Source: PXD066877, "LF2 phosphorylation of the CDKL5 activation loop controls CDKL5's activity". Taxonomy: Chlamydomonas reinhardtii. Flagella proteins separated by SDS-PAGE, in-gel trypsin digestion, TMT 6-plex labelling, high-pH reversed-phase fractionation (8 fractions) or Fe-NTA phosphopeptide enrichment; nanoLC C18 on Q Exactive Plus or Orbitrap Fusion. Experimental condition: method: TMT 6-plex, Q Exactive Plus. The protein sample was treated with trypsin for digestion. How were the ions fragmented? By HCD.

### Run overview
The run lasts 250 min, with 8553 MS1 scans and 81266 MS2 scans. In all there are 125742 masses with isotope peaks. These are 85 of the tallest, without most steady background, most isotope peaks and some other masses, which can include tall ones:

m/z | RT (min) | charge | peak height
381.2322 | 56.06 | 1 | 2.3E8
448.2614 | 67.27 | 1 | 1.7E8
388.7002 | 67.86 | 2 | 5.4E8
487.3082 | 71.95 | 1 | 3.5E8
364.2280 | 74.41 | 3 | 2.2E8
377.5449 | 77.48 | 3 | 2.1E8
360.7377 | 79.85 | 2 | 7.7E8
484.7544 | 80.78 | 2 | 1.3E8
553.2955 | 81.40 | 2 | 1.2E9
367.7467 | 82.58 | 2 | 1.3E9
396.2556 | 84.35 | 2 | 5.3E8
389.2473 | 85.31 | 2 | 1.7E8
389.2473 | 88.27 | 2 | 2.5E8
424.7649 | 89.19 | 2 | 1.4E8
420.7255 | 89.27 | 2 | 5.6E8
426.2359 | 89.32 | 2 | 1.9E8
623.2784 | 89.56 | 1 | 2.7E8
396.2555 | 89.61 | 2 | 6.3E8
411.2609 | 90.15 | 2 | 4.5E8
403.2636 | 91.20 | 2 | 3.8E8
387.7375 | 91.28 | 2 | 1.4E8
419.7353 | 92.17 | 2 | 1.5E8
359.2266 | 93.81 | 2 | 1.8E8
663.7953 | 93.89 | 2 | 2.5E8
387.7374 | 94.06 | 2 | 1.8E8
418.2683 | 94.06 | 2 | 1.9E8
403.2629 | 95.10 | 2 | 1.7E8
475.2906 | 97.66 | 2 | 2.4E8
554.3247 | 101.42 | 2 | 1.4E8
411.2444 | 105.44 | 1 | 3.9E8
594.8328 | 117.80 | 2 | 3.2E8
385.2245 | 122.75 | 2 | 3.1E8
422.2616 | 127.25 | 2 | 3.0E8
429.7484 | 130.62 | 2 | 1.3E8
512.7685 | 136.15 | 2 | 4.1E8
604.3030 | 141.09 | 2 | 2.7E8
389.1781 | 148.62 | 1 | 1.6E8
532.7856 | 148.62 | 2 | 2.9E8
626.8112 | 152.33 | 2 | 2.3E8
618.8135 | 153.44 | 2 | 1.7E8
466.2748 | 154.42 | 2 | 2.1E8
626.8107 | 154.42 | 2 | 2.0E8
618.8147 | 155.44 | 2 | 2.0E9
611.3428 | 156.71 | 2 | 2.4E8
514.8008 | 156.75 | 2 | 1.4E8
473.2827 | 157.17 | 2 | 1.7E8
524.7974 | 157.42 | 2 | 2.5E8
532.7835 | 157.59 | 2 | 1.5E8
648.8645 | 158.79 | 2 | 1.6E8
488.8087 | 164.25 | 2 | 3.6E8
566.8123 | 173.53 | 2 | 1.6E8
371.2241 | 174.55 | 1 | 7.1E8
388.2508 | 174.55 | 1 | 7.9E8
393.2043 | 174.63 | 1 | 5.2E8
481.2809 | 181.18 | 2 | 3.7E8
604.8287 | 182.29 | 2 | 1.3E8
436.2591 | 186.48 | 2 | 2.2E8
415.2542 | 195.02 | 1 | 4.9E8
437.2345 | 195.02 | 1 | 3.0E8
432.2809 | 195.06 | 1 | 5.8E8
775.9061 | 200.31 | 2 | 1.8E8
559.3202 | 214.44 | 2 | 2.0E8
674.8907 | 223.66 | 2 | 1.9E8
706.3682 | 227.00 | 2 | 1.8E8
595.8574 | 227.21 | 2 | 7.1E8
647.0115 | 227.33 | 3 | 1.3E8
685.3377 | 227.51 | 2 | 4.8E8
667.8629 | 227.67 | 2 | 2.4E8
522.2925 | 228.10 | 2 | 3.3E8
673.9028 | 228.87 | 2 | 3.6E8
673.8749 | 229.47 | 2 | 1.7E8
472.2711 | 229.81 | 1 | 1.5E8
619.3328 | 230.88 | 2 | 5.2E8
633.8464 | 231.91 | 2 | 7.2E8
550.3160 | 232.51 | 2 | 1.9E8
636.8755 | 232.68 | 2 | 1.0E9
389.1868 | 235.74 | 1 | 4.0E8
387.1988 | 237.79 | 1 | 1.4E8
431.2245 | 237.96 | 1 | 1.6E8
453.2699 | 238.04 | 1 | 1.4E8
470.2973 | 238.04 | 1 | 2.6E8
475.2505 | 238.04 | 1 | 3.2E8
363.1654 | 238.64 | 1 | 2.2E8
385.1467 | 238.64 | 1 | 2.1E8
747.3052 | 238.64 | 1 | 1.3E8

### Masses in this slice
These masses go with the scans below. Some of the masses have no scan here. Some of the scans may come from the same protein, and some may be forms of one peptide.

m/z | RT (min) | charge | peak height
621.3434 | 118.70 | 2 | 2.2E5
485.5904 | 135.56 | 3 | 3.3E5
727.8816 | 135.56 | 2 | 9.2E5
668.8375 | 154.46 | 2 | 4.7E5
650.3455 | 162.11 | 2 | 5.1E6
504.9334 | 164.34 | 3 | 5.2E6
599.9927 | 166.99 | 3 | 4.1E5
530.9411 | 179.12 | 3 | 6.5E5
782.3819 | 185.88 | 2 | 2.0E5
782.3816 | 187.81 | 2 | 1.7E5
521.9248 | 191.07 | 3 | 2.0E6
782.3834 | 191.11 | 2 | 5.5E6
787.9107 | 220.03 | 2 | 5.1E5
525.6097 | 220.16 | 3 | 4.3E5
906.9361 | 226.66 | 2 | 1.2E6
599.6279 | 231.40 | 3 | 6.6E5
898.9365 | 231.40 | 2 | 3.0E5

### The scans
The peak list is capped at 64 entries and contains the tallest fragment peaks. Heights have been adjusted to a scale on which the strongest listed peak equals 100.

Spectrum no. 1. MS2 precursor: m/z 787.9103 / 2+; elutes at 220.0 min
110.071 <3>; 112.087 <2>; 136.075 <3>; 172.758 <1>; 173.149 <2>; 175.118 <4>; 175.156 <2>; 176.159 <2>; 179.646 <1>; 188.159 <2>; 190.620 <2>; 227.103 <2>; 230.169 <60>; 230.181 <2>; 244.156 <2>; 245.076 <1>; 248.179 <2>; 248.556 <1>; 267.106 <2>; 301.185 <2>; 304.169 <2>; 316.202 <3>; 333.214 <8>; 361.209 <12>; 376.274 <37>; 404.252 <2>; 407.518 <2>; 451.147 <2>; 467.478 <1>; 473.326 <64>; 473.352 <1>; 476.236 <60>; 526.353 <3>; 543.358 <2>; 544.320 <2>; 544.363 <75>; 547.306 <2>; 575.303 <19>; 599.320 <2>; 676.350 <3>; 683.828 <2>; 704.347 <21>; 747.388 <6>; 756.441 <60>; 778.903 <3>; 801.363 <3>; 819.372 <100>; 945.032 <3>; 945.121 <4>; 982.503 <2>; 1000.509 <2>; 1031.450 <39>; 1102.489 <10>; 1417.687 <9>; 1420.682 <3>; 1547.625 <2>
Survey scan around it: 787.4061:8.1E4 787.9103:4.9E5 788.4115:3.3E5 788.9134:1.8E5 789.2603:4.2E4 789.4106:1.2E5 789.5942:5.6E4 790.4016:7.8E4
Assigned peaks:
376.274 y1
473.326 y2
544.363 y3
756.441 y5
1000.509 y7
361.209 b1
476.236 b2
575.303 b3
704.347 b4
819.372 b5
1031.450 b7
1102.489 b8
526.353 y3-H2O
982.503 y7-H2O
801.363 b5-H2O
333.214 a1
547.306 a3
676.350 a4
778.903 p-H2O++
245.076 int ED
230.169 intact tag
Putative peptide: [TMT6plex]-MDVEDPDAPK[TMT6plex] (near certain)
From: Uncharacterized protein (CHLRE_01g029350v5, A0A2K3E6N2)

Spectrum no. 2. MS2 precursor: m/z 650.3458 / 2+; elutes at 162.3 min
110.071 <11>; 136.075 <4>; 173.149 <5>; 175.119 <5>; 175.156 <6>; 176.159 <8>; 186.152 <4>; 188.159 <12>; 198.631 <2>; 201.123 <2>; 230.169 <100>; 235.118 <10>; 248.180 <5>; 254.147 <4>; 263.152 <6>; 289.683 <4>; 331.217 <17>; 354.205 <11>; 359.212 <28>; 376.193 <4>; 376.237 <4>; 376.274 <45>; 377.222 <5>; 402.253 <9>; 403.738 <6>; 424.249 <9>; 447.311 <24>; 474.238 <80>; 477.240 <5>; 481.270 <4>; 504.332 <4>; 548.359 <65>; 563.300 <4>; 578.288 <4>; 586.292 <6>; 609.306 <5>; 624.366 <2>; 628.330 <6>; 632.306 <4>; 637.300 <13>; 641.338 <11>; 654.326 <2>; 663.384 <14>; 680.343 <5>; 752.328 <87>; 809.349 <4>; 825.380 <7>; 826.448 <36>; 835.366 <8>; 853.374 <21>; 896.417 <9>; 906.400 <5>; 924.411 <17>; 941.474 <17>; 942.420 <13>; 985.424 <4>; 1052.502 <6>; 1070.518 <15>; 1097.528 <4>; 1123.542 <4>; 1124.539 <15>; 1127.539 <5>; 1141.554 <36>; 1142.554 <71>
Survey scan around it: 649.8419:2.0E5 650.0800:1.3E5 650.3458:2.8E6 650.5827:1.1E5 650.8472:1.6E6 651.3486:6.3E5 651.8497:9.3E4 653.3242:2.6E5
Assigned peaks:
376.274 y1
447.311 y2
548.359 y3
663.384 y4
826.448 y5
941.474 y6
359.212 b1
474.238 b2
637.300 b3
752.328 b4
853.374 b5
924.411 b6
835.366 b5-H2O
906.400 b6-H2O
331.217 a1
609.306 a3
825.380 a5
896.417 a6
641.338 p-H2O++
136.075 Imm-Y
230.169 intact tag
Putative peptide: [TMT6plex]-EDYDTAK[TMT6plex] (near certain)
From: Centrosomal protein of 104 kDa (CHLRE_10g431150v5, A0A2K3D9W0)

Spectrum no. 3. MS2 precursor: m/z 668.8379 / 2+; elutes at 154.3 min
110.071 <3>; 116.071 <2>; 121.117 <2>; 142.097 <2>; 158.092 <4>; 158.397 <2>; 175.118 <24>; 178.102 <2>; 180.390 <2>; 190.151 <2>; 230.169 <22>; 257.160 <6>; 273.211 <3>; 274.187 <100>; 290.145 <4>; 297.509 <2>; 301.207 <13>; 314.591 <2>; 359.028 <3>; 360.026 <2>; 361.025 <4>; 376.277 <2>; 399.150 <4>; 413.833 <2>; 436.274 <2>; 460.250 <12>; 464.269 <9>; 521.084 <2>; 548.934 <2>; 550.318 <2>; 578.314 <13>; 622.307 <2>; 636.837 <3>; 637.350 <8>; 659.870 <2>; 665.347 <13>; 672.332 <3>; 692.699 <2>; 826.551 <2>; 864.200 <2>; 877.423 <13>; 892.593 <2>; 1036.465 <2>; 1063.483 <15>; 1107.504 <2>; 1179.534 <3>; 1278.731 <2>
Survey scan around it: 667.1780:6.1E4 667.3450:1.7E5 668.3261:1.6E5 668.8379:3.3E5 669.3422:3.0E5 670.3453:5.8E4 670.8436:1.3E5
Assigned peaks:
175.118 y1
274.187 y2
460.250 y4
672.332 y6
1036.465 y9
301.207 b1
464.269 b2
578.314 b3
665.347 b4
877.423 b6
1063.483 b8
158.092 y1-NH3
257.160 y2-NH3
273.211 a1
436.274 a2
550.318 a3
637.350 a4
399.150 int PN[Deamidated]AD
230.169 intact tag
Putative peptide: [TMT6plex]-AYNSPN[Deamidated]ADVR (near certain)
From: Centrosomal protein of 104 kDa (CHLRE_10g431150v5, A0A2K3D9W0)

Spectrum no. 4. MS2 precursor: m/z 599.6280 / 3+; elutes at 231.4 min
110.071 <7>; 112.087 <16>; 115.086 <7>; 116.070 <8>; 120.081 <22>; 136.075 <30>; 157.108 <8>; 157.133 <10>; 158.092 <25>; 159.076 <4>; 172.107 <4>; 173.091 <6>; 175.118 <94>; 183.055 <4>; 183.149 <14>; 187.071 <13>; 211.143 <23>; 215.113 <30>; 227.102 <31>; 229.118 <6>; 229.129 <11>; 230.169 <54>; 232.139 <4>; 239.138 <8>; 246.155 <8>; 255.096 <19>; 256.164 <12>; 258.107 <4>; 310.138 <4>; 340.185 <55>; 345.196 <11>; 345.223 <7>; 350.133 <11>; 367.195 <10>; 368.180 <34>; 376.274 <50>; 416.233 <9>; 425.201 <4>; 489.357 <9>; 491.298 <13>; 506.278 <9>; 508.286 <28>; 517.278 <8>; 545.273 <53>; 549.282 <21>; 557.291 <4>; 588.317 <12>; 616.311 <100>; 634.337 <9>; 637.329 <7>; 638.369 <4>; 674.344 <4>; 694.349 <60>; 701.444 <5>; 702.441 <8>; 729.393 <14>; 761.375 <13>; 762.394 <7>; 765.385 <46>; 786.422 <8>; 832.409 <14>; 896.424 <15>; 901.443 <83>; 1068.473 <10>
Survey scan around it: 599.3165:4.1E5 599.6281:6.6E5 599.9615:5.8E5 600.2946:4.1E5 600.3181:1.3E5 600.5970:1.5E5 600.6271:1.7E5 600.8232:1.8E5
Assigned peaks:
175.118 y1
246.155 y2
345.223 y3
508.286 y4
637.329 y5
694.349 y6
765.385 y7
896.424 y8
1068.473 y10
345.196 b1
416.233 b2
545.273 b3
616.311 b4
729.393 b5
786.422 b6
901.443 b7
157.108 y1-H2O
158.092 y1-NH3
229.129 y2-NH3
517.278 a3
588.317 a4
159.076 int GE-CO
187.071 int GE
258.107 int AGE
350.133 int GEY
112.087 Imm-R-NH3
136.075 Imm-Y
230.169 intact tag
Putative peptide: [TMT6plex]-DAEALGDMAGEYVAR (near certain)
From: Centrosomal protein of 104 kDa (CHLRE_10g431150v5, A0A2K3D9W0)

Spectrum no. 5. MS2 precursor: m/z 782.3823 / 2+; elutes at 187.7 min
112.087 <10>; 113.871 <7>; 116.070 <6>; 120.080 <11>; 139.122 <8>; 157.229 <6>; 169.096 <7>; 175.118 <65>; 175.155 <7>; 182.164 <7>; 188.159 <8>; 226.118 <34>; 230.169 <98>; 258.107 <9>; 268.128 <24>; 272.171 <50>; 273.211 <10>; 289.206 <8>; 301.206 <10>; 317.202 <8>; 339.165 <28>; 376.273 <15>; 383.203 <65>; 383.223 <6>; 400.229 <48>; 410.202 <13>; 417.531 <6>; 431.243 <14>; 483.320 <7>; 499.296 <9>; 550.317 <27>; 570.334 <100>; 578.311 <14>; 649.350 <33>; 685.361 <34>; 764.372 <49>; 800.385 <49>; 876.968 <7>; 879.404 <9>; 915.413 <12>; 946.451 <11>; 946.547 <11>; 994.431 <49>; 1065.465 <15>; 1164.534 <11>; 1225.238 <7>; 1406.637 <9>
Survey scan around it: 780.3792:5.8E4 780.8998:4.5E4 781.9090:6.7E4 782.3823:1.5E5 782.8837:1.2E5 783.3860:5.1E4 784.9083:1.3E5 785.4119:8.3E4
Assigned peaks:
175.118 y1
400.229 y3
499.296 y4
570.334 y5
685.361 y6
800.385 y7
915.413 y8
317.202 b1
431.243 b2
578.311 b3
649.350 b4
764.372 b5
879.404 b6
994.431 b7
1065.465 b8
1164.534 b9
383.203 y3-NH3
289.206 a1
550.317 a3
226.118 int PQ
112.087 Imm-R-NH3
120.080 Imm-F
230.169 intact tag
Putative peptide: [TMT6plex]-SNFADDDAVPQR (near certain)
From: Uncharacterized protein (CHLRE_01g029350v5, A0A2K3E6N2)

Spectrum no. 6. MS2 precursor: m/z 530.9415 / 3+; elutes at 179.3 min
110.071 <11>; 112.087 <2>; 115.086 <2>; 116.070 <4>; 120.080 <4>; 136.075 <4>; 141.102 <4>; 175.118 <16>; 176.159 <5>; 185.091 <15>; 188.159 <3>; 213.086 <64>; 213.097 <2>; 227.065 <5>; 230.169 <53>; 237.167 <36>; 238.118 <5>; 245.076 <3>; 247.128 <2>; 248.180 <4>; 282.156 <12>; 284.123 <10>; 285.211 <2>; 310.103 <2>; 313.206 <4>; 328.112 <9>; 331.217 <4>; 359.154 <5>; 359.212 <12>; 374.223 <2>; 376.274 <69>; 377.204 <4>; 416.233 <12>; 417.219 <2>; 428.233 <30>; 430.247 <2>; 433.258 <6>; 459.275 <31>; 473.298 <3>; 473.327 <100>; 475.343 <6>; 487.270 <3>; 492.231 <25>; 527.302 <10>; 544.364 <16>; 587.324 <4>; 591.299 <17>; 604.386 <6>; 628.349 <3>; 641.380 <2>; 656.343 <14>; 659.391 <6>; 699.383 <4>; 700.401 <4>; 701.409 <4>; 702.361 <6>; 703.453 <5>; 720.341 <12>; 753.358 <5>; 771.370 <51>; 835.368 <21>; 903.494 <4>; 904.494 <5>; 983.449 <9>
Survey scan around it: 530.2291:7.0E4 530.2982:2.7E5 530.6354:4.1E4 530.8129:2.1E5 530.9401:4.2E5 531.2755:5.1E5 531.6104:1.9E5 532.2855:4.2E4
Against scan 1, this peptide measures about 16.00 Da heavier. Recurring here: that scan's y1, y2 and y3. Moved by the same mass: that scan's b1 to 377.204, b2 to 492.231, b3 to 591.299, b4 to 720.341, b5 to 835.368.
Assigned peaks:
376.274 y1
473.327 y2
237.167 y2++
544.364 y3
659.391 y4
377.204 b1
492.231 b2
591.299 b3
720.341 b4
835.368 b5
641.380 y4-H2O
428.233 b2-CH4SO
527.302 b3-CH4SO
656.343 b4-CH4SO
771.370 b5-CH4SO
983.449 b7-CH4SO
284.123 int PDA
328.112 int DPD
230.169 intact tag
Putative peptide: [TMT6plex]-M[Oxidation]DVEDPDAPK[TMT6plex] (near certain)
From: Uncharacterized protein (CHLRE_01g029350v5, A0A2K3E6N2)

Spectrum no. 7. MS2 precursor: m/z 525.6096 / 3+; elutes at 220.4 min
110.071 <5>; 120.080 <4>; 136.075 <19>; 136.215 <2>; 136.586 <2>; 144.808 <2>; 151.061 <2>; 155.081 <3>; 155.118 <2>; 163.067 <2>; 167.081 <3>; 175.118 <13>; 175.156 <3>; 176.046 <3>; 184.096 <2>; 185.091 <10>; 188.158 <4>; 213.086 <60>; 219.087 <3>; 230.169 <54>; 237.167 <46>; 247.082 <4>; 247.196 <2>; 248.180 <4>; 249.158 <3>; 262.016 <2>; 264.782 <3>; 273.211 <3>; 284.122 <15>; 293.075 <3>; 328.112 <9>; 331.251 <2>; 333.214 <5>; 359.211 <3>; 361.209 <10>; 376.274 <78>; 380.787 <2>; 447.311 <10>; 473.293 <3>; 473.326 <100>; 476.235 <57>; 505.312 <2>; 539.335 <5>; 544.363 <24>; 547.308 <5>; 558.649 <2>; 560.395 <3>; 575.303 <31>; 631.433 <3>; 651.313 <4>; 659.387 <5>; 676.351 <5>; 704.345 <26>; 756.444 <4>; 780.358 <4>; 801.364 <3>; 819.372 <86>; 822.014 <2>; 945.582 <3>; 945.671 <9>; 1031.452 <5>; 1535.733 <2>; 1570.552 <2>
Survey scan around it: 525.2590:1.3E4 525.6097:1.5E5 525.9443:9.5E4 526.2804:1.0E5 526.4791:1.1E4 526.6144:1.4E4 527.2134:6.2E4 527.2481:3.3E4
Same neutral mass as scan 1, in a different charge state and at about the same time. Recurring here: that scan's b3, b4, b5, b7, y1, y2, y3 and y5.
Assigned peaks:
376.274 y1
473.326 y2
237.167 y2++
544.363 y3
659.387 y4
756.444 y5
361.209 b1
476.235 b2
575.303 b3
704.345 b4
819.372 b5
1031.452 b7
801.364 b5-H2O
333.214 a1
547.308 a3
676.351 a4
185.091 int DP-CO
213.086 int DP
284.122 int PDA
328.112 int DPD
230.169 intact tag
Putative peptide: [TMT6plex]-MDVEDPDAPK[TMT6plex] (near certain)
From: Uncharacterized protein (CHLRE_01g029350v5, A0A2K3E6N2)

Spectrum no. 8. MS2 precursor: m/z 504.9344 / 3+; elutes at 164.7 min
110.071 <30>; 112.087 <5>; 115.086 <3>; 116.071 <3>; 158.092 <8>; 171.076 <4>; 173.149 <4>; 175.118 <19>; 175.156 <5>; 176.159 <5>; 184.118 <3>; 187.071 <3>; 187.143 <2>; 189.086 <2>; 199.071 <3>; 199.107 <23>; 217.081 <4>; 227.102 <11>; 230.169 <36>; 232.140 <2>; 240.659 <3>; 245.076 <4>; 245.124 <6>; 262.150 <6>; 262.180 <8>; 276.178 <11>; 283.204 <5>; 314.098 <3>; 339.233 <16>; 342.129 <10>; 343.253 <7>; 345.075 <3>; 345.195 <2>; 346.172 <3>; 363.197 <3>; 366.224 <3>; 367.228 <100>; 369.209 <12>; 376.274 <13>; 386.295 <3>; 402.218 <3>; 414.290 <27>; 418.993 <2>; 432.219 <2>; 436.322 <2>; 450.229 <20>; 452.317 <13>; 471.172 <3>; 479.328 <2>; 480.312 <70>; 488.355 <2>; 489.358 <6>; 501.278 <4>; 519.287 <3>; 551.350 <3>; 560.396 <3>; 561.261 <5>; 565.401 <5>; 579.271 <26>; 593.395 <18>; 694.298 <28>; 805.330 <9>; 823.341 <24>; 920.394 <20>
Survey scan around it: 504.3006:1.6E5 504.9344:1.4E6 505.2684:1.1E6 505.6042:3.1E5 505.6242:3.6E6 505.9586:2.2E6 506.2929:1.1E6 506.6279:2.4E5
Assigned peaks:
175.118 y1
262.150 y2
363.197 y3
450.229 y4
579.271 y5
694.298 y6
823.341 y7
920.394 y8
367.228 b1
184.118 b1++
480.312 b2
240.659 b2++
593.395 b3
158.092 y1-NH3
245.124 y2-NH3
346.172 y3-NH3
432.219 y4-H2O
561.261 y5-H2O
805.330 y7-H2O
339.233 a1
452.317 a2
565.401 a3
171.076 int ST-H2O
189.086 int ST
199.071 int ES-H2O
199.107 int PE-CO
217.081 int ES
227.102 int PE
245.076 int ED
342.129 int PED
471.172 int PEDE
110.071 Imm-H
112.087 Imm-R-NH3
230.169 intact tag
Putative peptide: [TMT6plex]-HLLPEDESTSR (near certain)
From: Uncharacterized protein (CHLRE_01g029350v5, A0A2K3E6N2)

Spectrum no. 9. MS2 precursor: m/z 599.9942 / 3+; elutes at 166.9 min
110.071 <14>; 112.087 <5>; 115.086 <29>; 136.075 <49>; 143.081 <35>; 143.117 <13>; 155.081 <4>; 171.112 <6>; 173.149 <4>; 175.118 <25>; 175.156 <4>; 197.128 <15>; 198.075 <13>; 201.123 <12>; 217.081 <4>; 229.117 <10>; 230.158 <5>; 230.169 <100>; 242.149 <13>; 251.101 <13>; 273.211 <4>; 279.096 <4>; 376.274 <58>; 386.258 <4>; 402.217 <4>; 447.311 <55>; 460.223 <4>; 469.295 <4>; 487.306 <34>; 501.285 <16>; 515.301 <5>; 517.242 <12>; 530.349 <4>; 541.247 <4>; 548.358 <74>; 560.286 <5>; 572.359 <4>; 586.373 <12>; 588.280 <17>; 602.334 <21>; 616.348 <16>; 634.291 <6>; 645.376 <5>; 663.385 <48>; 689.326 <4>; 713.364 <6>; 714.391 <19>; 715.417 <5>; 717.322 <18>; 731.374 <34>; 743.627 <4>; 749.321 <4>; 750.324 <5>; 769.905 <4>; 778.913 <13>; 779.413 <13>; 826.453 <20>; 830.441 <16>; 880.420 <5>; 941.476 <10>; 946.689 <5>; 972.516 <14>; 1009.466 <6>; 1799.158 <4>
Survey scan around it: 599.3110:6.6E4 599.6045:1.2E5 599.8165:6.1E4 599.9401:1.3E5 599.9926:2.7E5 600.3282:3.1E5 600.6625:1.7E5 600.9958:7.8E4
Against scan 2, this peptide measures about 498.28 Da heavier. The peaks in common include that scan's y1, y2, y3, y4, y5 and y6. Moved by the same mass: scan 2's b2 to 972.516 (b7 here).
Assigned peaks:
376.274 y1
447.311 y2
548.358 y3
663.385 y4
826.453 y5
941.476 y6
714.391 y8++
778.913 y9++
143.081 b2
242.149 b3
972.516 b7
530.349 y3-H2O
645.376 y4-H2O
769.905 y9-H2O++
115.086 a2
143.117 int AV-CO
171.112 int AV
201.123 int VE-CO
217.081 int DT
229.117 int VE
251.101 int DY-CO
279.096 int DY
469.295 int EK[TMT6plex]-H2O
487.306 int EK[TMT6plex]
586.373 int VEK[TMT6plex]
602.334 int K[TMT6plex]ED
616.348 int EK[TMT6plex]E
715.417 int VEK[TMT6plex]E
731.374 int EK[TMT6plex]ED
136.075 Imm-Y
230.169 intact tag
779.413 y9++ 13C
Putative peptide: AAVEK[TMT6plex]EDYDTAK[TMT6plex] (near certain)
From: Centrosomal protein of 104 kDa (CHLRE_10g431150v5, A0A2K3D9W0)

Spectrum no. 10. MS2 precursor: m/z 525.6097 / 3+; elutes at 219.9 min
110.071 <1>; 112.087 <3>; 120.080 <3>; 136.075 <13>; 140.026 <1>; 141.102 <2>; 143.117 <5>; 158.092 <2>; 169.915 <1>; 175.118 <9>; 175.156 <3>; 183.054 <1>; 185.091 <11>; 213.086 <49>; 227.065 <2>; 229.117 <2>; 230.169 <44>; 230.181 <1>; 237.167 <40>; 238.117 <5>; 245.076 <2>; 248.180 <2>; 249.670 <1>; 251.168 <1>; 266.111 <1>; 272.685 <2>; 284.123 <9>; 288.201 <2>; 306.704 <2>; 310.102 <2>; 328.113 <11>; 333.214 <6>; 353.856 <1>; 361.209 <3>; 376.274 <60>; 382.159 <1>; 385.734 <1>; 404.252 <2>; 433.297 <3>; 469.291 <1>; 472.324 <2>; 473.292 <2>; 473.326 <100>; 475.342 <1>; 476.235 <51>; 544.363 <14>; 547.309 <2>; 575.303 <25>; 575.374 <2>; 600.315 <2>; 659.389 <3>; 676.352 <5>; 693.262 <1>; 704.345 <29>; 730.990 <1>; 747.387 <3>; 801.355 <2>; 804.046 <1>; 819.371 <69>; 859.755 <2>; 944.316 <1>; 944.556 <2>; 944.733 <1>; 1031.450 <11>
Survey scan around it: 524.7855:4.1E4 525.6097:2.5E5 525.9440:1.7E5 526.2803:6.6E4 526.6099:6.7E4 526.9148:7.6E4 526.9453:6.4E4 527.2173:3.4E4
The same precursor as scan 7. Recurring here: that scan's b4, b5, b7, y1, y2, y2++, y3 and y4.
Assigned peaks:
376.274 y1
473.326 y2
237.167 y2++
544.363 y3
272.685 y3++
659.389 y4
361.209 b1
476.235 b2
575.303 b3
704.345 b4
819.371 b5
1031.450 b7
801.355 b5-H2O
333.214 a1
547.309 a3
676.352 a4
185.091 int DP-CO
213.086 int DP
227.065 int ED-H2O
229.117 int VE
245.076 int ED
284.123 int PDA
328.113 int DPD
230.169 intact tag
Putative peptide: [TMT6plex]-MDVEDPDAPK[TMT6plex] (near certain)
From: Uncharacterized protein (CHLRE_01g029350v5, A0A2K3E6N2)

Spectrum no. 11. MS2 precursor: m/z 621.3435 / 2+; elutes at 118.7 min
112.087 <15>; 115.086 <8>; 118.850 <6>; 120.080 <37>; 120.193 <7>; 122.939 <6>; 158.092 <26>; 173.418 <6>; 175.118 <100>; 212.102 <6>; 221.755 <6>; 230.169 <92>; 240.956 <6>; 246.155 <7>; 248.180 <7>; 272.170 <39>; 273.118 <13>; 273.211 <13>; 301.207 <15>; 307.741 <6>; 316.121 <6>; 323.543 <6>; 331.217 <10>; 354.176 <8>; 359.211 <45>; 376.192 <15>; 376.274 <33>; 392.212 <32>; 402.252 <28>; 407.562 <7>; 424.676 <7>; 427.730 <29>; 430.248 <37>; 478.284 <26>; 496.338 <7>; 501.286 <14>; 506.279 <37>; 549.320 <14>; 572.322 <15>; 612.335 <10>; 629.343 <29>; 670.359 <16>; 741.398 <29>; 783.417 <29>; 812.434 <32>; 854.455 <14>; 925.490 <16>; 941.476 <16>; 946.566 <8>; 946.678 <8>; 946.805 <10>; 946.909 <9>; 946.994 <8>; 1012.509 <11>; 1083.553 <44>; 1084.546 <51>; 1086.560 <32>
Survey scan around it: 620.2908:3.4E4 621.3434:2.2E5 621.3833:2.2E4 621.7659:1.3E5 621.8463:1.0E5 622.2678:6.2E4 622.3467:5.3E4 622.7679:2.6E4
Assigned peaks:
175.118 y1
246.155 y2
670.359 y8
741.398 y9
812.434 y10
941.476 y11
301.207 b1
430.248 b2
501.286 b3
572.322 b4
629.343 b5
783.417 b7
854.455 b8
925.490 b9
158.092 y1-NH3
273.211 a1
402.252 a2
612.335 p-H2O++
212.102 int GPG
112.087 Imm-R-NH3
230.169 intact tag
Putative peptide: [TMT6plex]-AEAAGPGAAAAR (near certain)
From: Uncharacterized protein (CHLRE_12g548550v5, A0A2K3D6C8)

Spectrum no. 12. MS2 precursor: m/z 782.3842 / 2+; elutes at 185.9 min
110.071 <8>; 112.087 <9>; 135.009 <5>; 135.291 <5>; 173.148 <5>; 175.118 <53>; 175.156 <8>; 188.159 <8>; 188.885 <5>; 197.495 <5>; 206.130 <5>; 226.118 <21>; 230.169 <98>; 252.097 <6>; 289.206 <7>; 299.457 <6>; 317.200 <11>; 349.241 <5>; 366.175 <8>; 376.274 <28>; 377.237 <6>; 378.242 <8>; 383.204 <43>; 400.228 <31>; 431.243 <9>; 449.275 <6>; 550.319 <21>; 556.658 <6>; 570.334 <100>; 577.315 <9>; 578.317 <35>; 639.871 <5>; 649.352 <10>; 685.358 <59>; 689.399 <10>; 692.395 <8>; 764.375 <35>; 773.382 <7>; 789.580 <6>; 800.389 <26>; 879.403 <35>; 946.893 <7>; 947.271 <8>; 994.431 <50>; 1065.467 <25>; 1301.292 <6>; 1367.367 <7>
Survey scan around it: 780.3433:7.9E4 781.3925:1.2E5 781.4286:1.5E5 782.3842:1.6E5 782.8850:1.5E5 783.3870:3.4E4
The same precursor as scan 5, but 2 min earlier. Recurring here: that scan's b6, b7, b8, y1, y3, y5, y6 and y7.
Assigned peaks:
175.118 y1
400.228 y3
570.334 y5
685.358 y6
800.389 y7
317.200 b1
431.243 b2
578.317 b3
649.352 b4
764.375 b5
879.403 b6
994.431 b7
1065.467 b8
383.204 y3-NH3
289.206 a1
550.319 a3
773.382 p-H2O++
226.118 int PQ
112.087 Imm-R-NH3
230.169 intact tag
Putative peptide: [TMT6plex]-SNFADDDAVPQR (near certain)
From: Uncharacterized protein (CHLRE_01g029350v5, A0A2K3E6N2)

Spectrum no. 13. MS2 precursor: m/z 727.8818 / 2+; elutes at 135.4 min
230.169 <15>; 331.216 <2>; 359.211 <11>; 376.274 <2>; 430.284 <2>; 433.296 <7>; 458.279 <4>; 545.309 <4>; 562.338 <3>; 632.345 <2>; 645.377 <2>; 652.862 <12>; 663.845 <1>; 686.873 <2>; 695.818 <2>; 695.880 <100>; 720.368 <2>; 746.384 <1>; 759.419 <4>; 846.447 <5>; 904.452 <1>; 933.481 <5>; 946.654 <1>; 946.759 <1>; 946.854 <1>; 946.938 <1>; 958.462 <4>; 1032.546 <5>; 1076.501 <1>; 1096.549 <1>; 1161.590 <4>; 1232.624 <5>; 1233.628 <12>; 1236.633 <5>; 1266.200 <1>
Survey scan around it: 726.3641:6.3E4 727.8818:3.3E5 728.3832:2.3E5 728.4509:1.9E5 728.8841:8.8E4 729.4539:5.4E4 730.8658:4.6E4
Assigned peaks:
376.274 y1
433.296 y2
562.338 y3
1096.549 y9
359.211 b1
458.279 b2
545.309 b3
632.345 b4
746.384 b6
645.377 y4-CH4SO
759.419 y6-CH4SO
846.447 y7-CH4SO
933.481 y8-CH4SO
1032.546 y9-CH4SO
958.462 b8-CH4SO
331.216 a1
430.284 a2
695.880 p-CH4SO++
230.169 intact tag
Putative peptide: [TMT6plex]-EVSSGGM[Oxidation]EGK[TMT6plex] (near certain)
From: Centrosomal protein of 104 kDa (CHLRE_10g431150v5, A0A2K3D9W0)

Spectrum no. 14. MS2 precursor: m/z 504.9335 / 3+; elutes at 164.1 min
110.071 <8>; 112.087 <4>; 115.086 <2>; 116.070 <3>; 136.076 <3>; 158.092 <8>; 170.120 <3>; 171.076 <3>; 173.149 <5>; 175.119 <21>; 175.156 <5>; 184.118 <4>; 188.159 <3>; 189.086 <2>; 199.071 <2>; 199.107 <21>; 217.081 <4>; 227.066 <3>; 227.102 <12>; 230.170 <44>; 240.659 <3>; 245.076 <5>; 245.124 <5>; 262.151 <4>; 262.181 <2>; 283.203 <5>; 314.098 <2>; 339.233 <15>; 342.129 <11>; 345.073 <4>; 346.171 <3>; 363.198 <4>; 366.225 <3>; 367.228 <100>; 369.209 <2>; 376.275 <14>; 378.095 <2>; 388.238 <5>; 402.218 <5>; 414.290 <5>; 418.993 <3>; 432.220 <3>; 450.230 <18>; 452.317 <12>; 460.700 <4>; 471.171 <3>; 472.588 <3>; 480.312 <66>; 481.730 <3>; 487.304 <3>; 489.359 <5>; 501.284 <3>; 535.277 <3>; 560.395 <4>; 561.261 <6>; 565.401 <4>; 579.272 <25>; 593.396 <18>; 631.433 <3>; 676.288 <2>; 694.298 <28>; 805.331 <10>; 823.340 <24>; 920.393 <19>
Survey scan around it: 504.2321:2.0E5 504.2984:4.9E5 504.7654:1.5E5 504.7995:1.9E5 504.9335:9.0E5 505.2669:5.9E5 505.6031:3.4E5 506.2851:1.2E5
Same precursor as scan 8. The peaks in common include that scan's y1, y2, y3, y4, y5, y6, y7 and y8.
Assigned peaks:
175.119 y1
262.151 y2
363.198 y3
450.230 y4
579.272 y5
694.298 y6
823.340 y7
920.393 y8
460.700 y8++
367.228 b1
184.118 b1++
480.312 b2
240.659 b2++
593.396 b3
158.092 y1-NH3
245.124 y2-NH3
346.171 y3-NH3
432.220 y4-H2O
561.261 y5-H2O
676.288 y6-H2O
805.331 y7-H2O
339.233 a1
452.317 a2
565.401 a3
171.076 int ST-H2O
189.086 int ST
199.071 int ES-H2O
199.107 int PE-CO
217.081 int ES
227.066 int ED-H2O
227.102 int PE
245.076 int ED
342.129 int PED
471.171 int PEDE
110.071 Imm-H
112.087 Imm-R-NH3
230.170 intact tag
Putative peptide: [TMT6plex]-HLLPEDESTSR (near certain)
From: Uncharacterized protein (CHLRE_01g029350v5, A0A2K3E6N2)

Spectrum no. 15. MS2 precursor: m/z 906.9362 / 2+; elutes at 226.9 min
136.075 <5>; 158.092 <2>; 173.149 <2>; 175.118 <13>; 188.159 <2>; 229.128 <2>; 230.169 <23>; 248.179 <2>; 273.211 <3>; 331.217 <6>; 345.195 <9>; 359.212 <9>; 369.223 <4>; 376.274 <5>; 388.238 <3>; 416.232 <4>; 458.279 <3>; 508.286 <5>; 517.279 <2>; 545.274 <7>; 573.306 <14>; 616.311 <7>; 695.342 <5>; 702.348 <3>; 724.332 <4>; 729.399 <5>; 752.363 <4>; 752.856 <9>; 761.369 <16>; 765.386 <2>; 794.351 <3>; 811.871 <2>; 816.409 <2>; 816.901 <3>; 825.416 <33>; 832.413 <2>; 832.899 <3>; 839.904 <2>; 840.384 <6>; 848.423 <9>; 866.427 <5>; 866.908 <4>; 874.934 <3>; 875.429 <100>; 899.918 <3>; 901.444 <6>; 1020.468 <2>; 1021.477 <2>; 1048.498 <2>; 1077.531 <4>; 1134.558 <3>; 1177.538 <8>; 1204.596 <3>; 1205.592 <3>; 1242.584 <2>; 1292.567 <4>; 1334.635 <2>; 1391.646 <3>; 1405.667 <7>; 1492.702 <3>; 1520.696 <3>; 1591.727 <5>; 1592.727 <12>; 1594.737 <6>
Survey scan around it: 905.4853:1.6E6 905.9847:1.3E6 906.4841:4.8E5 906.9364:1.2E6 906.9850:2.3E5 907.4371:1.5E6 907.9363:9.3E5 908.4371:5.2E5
Relative to scan 4, this peptide measures about 16.00 Da heavier. Shared peaks include that scan's b2, b3, b4, b5, b7, y1, y4 and y7.
Assigned peaks:
175.118 y1
508.286 y4
765.386 y7
345.195 b1
416.232 b2
545.274 b3
616.311 b4
729.399 b5
901.444 b7
158.092 y1-NH3
229.128 y2-NH3
848.423 y8-CH4SO
1020.468 y10-CH4SO
1204.596 y12-CH4SO
388.238 a2
517.279 a3
874.934 p-CH4SO++
136.075 Imm-Y
230.169 intact tag
1021.477 y10-CH4SO 13C
1205.592 y12-CH4SO 13C
Putative peptide: [TMT6plex]-DAEALGDM[Oxidation]AGEYVAR (near certain)
From: Centrosomal protein of 104 kDa (CHLRE_10g431150v5, A0A2K3D9W0)

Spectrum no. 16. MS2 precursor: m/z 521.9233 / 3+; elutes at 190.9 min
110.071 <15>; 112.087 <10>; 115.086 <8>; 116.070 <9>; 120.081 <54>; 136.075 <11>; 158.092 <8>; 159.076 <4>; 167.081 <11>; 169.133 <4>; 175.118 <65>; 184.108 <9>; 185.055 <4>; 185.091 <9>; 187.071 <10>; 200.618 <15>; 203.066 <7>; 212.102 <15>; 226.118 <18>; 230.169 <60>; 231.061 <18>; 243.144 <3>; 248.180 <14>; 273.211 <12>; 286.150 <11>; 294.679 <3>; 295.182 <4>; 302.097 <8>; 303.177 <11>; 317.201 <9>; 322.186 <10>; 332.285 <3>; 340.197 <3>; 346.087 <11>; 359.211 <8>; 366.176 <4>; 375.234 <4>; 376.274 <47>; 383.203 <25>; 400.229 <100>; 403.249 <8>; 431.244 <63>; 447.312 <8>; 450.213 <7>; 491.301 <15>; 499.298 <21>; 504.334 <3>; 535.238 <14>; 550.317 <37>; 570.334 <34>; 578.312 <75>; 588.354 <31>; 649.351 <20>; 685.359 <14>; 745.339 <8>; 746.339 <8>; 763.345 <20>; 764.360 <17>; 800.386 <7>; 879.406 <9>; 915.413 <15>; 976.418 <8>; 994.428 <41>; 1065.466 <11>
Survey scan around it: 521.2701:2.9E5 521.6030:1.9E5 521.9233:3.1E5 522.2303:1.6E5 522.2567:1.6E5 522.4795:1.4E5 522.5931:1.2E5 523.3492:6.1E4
Same neutral mass as scan 5, at another charge, but 3 min later. Shared peaks include scan 5's b8, y1, y3, y4, y5, y6, y7 and y8.
Assigned peaks:
175.118 y1
303.177 y2
400.229 y3
200.618 y3++
499.298 y4
570.334 y5
685.359 y6
800.386 y7
915.413 y8
317.201 b1
431.244 b2
578.312 b3
649.351 b4
879.406 b6
994.428 b7
1065.466 b8
158.092 y1-NH3
286.150 y2-NH3
383.203 y3-NH3
976.418 b7-H2O
403.249 a2
550.317 a3
159.076 int AD-CO
187.071 int AD
203.066 int DD-CO
226.118 int PQ
231.061 int DD
302.097 int ADD
346.087 int DDD
112.087 Imm-R-NH3
120.081 Imm-F
230.169 intact tag
Putative peptide: [TMT6plex]-SNFADDDAVPQR (near certain)
From: Uncharacterized protein (CHLRE_01g029350v5, A0A2K3E6N2)

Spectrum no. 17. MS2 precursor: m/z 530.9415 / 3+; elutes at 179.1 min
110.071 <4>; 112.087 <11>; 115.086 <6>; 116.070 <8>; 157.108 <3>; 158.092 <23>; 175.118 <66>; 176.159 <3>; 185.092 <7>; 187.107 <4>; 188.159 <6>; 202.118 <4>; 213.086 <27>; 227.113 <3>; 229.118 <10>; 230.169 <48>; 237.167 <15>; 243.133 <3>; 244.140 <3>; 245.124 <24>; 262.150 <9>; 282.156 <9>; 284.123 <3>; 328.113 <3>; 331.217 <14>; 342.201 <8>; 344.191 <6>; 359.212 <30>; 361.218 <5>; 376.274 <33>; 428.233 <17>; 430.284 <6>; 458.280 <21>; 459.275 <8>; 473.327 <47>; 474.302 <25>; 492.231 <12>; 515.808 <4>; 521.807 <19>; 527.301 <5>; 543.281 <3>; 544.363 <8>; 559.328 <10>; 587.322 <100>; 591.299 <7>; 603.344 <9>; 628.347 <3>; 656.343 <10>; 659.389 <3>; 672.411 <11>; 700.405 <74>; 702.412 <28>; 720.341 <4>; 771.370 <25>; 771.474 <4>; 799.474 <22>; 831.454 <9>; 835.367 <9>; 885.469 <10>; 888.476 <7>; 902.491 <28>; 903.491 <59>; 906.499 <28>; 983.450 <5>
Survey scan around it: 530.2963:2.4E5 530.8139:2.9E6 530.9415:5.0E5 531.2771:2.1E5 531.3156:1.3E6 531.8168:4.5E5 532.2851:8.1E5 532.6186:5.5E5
The same precursor as scan 6 and at about the same time. The peaks in common include that scan's b3, b4, b5, y1, y2, y2++, y3 and y4.
Assigned peaks:
376.274 y1
473.327 y2
237.167 y2++
544.363 y3
659.389 y4
492.231 b2
591.299 b3
720.341 b4
835.367 b5
428.233 b2-CH4SO
527.301 b3-CH4SO
656.343 b4-CH4SO
771.370 b5-CH4SO
983.450 b7-CH4SO
230.169 intact tag
Putative peptide: [TMT6plex]-M[Oxidation]DVEDPDAPK[TMT6plex] (very likely)
From: Uncharacterized protein (CHLRE_01g029350v5, A0A2K3E6N2)
Probable co-eluting peptide: [TMT6plex]-EVEIVSR (2+, m/z 530.81): y1 175.118, y2 262.150, y3 361.218, b2 458.280, y4 474.302, b3 587.322, y5 603.344, b4 700.405, y6 702.412, b5 799.474

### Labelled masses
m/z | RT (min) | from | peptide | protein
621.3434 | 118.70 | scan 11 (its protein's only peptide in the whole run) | [TMT6plex]-AEAAGPGAAAAR | Uncharacterized protein (A0A2K3D6C8) (rests on one peptide)
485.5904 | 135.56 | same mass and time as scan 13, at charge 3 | [TMT6plex]-EVSSGGM[Oxidation]EGK[TMT6plex] | Centrosomal protein of 104 kDa (A0A2K3D9W0)
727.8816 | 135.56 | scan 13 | [TMT6plex]-EVSSGGM[Oxidation]EGK[TMT6plex] | Centrosomal protein of 104 kDa (A0A2K3D9W0)
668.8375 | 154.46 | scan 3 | [TMT6plex]-AYNSPN[Deamidated]ADVR | Centrosomal protein of 104 kDa (A0A2K3D9W0)
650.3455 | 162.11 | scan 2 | [TMT6plex]-EDYDTAK[TMT6plex] | Centrosomal protein of 104 kDa (A0A2K3D9W0)
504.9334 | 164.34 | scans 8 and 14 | [TMT6plex]-HLLPEDESTSR | Uncharacterized protein (A0A2K3E6N2)
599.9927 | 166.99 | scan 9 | AAVEK[TMT6plex]EDYDTAK[TMT6plex] | Centrosomal protein of 104 kDa (A0A2K3D9W0)
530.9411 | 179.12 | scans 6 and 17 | [TMT6plex]-M[Oxidation]DVEDPDAPK[TMT6plex] | Uncharacterized protein (A0A2K3E6N2)
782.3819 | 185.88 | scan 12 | [TMT6plex]-SNFADDDAVPQR | Uncharacterized protein (A0A2K3E6N2)
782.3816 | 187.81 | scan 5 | [TMT6plex]-SNFADDDAVPQR | Uncharacterized protein (A0A2K3E6N2)
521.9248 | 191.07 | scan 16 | [TMT6plex]-SNFADDDAVPQR | Uncharacterized protein (A0A2K3E6N2)
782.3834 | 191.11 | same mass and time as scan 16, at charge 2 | [TMT6plex]-SNFADDDAVPQR | Uncharacterized protein (A0A2K3E6N2)
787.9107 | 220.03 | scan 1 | [TMT6plex]-MDVEDPDAPK[TMT6plex] | Uncharacterized protein (A0A2K3E6N2)
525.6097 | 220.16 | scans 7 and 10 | [TMT6plex]-MDVEDPDAPK[TMT6plex] | Uncharacterized protein (A0A2K3E6N2)
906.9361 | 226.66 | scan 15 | [TMT6plex]-DAEALGDM[Oxidation]AGEYVAR | Centrosomal protein of 104 kDa (A0A2K3D9W0)
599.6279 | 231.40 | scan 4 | [TMT6plex]-DAEALGDMAGEYVAR | Centrosomal protein of 104 kDa (A0A2K3D9W0)
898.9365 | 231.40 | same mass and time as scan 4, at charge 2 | [TMT6plex]-DAEALGDMAGEYVAR | Centrosomal protein of 104 kDa (A0A2K3D9W0)

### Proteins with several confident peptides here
- Scans 1, 5, 6, 7, 8, 10, 12, 14, 16 and 17: 3 peptides of Uncharacterized protein (CHLRE_01g029350v5, A0A2K3E6N2). These scans cover residues 699-710, 725-735 and 763-772 of its 945 residues.
- Scans 2, 3, 4, 9, 13 and 15: 5 peptides of Centrosomal protein of 104 kDa (CHLRE_10g431150v5, A0A2K3D9W0). These scans cover residues 222-228, 253-264, 454-468, 488-497 and 638-647 of its 862 residues.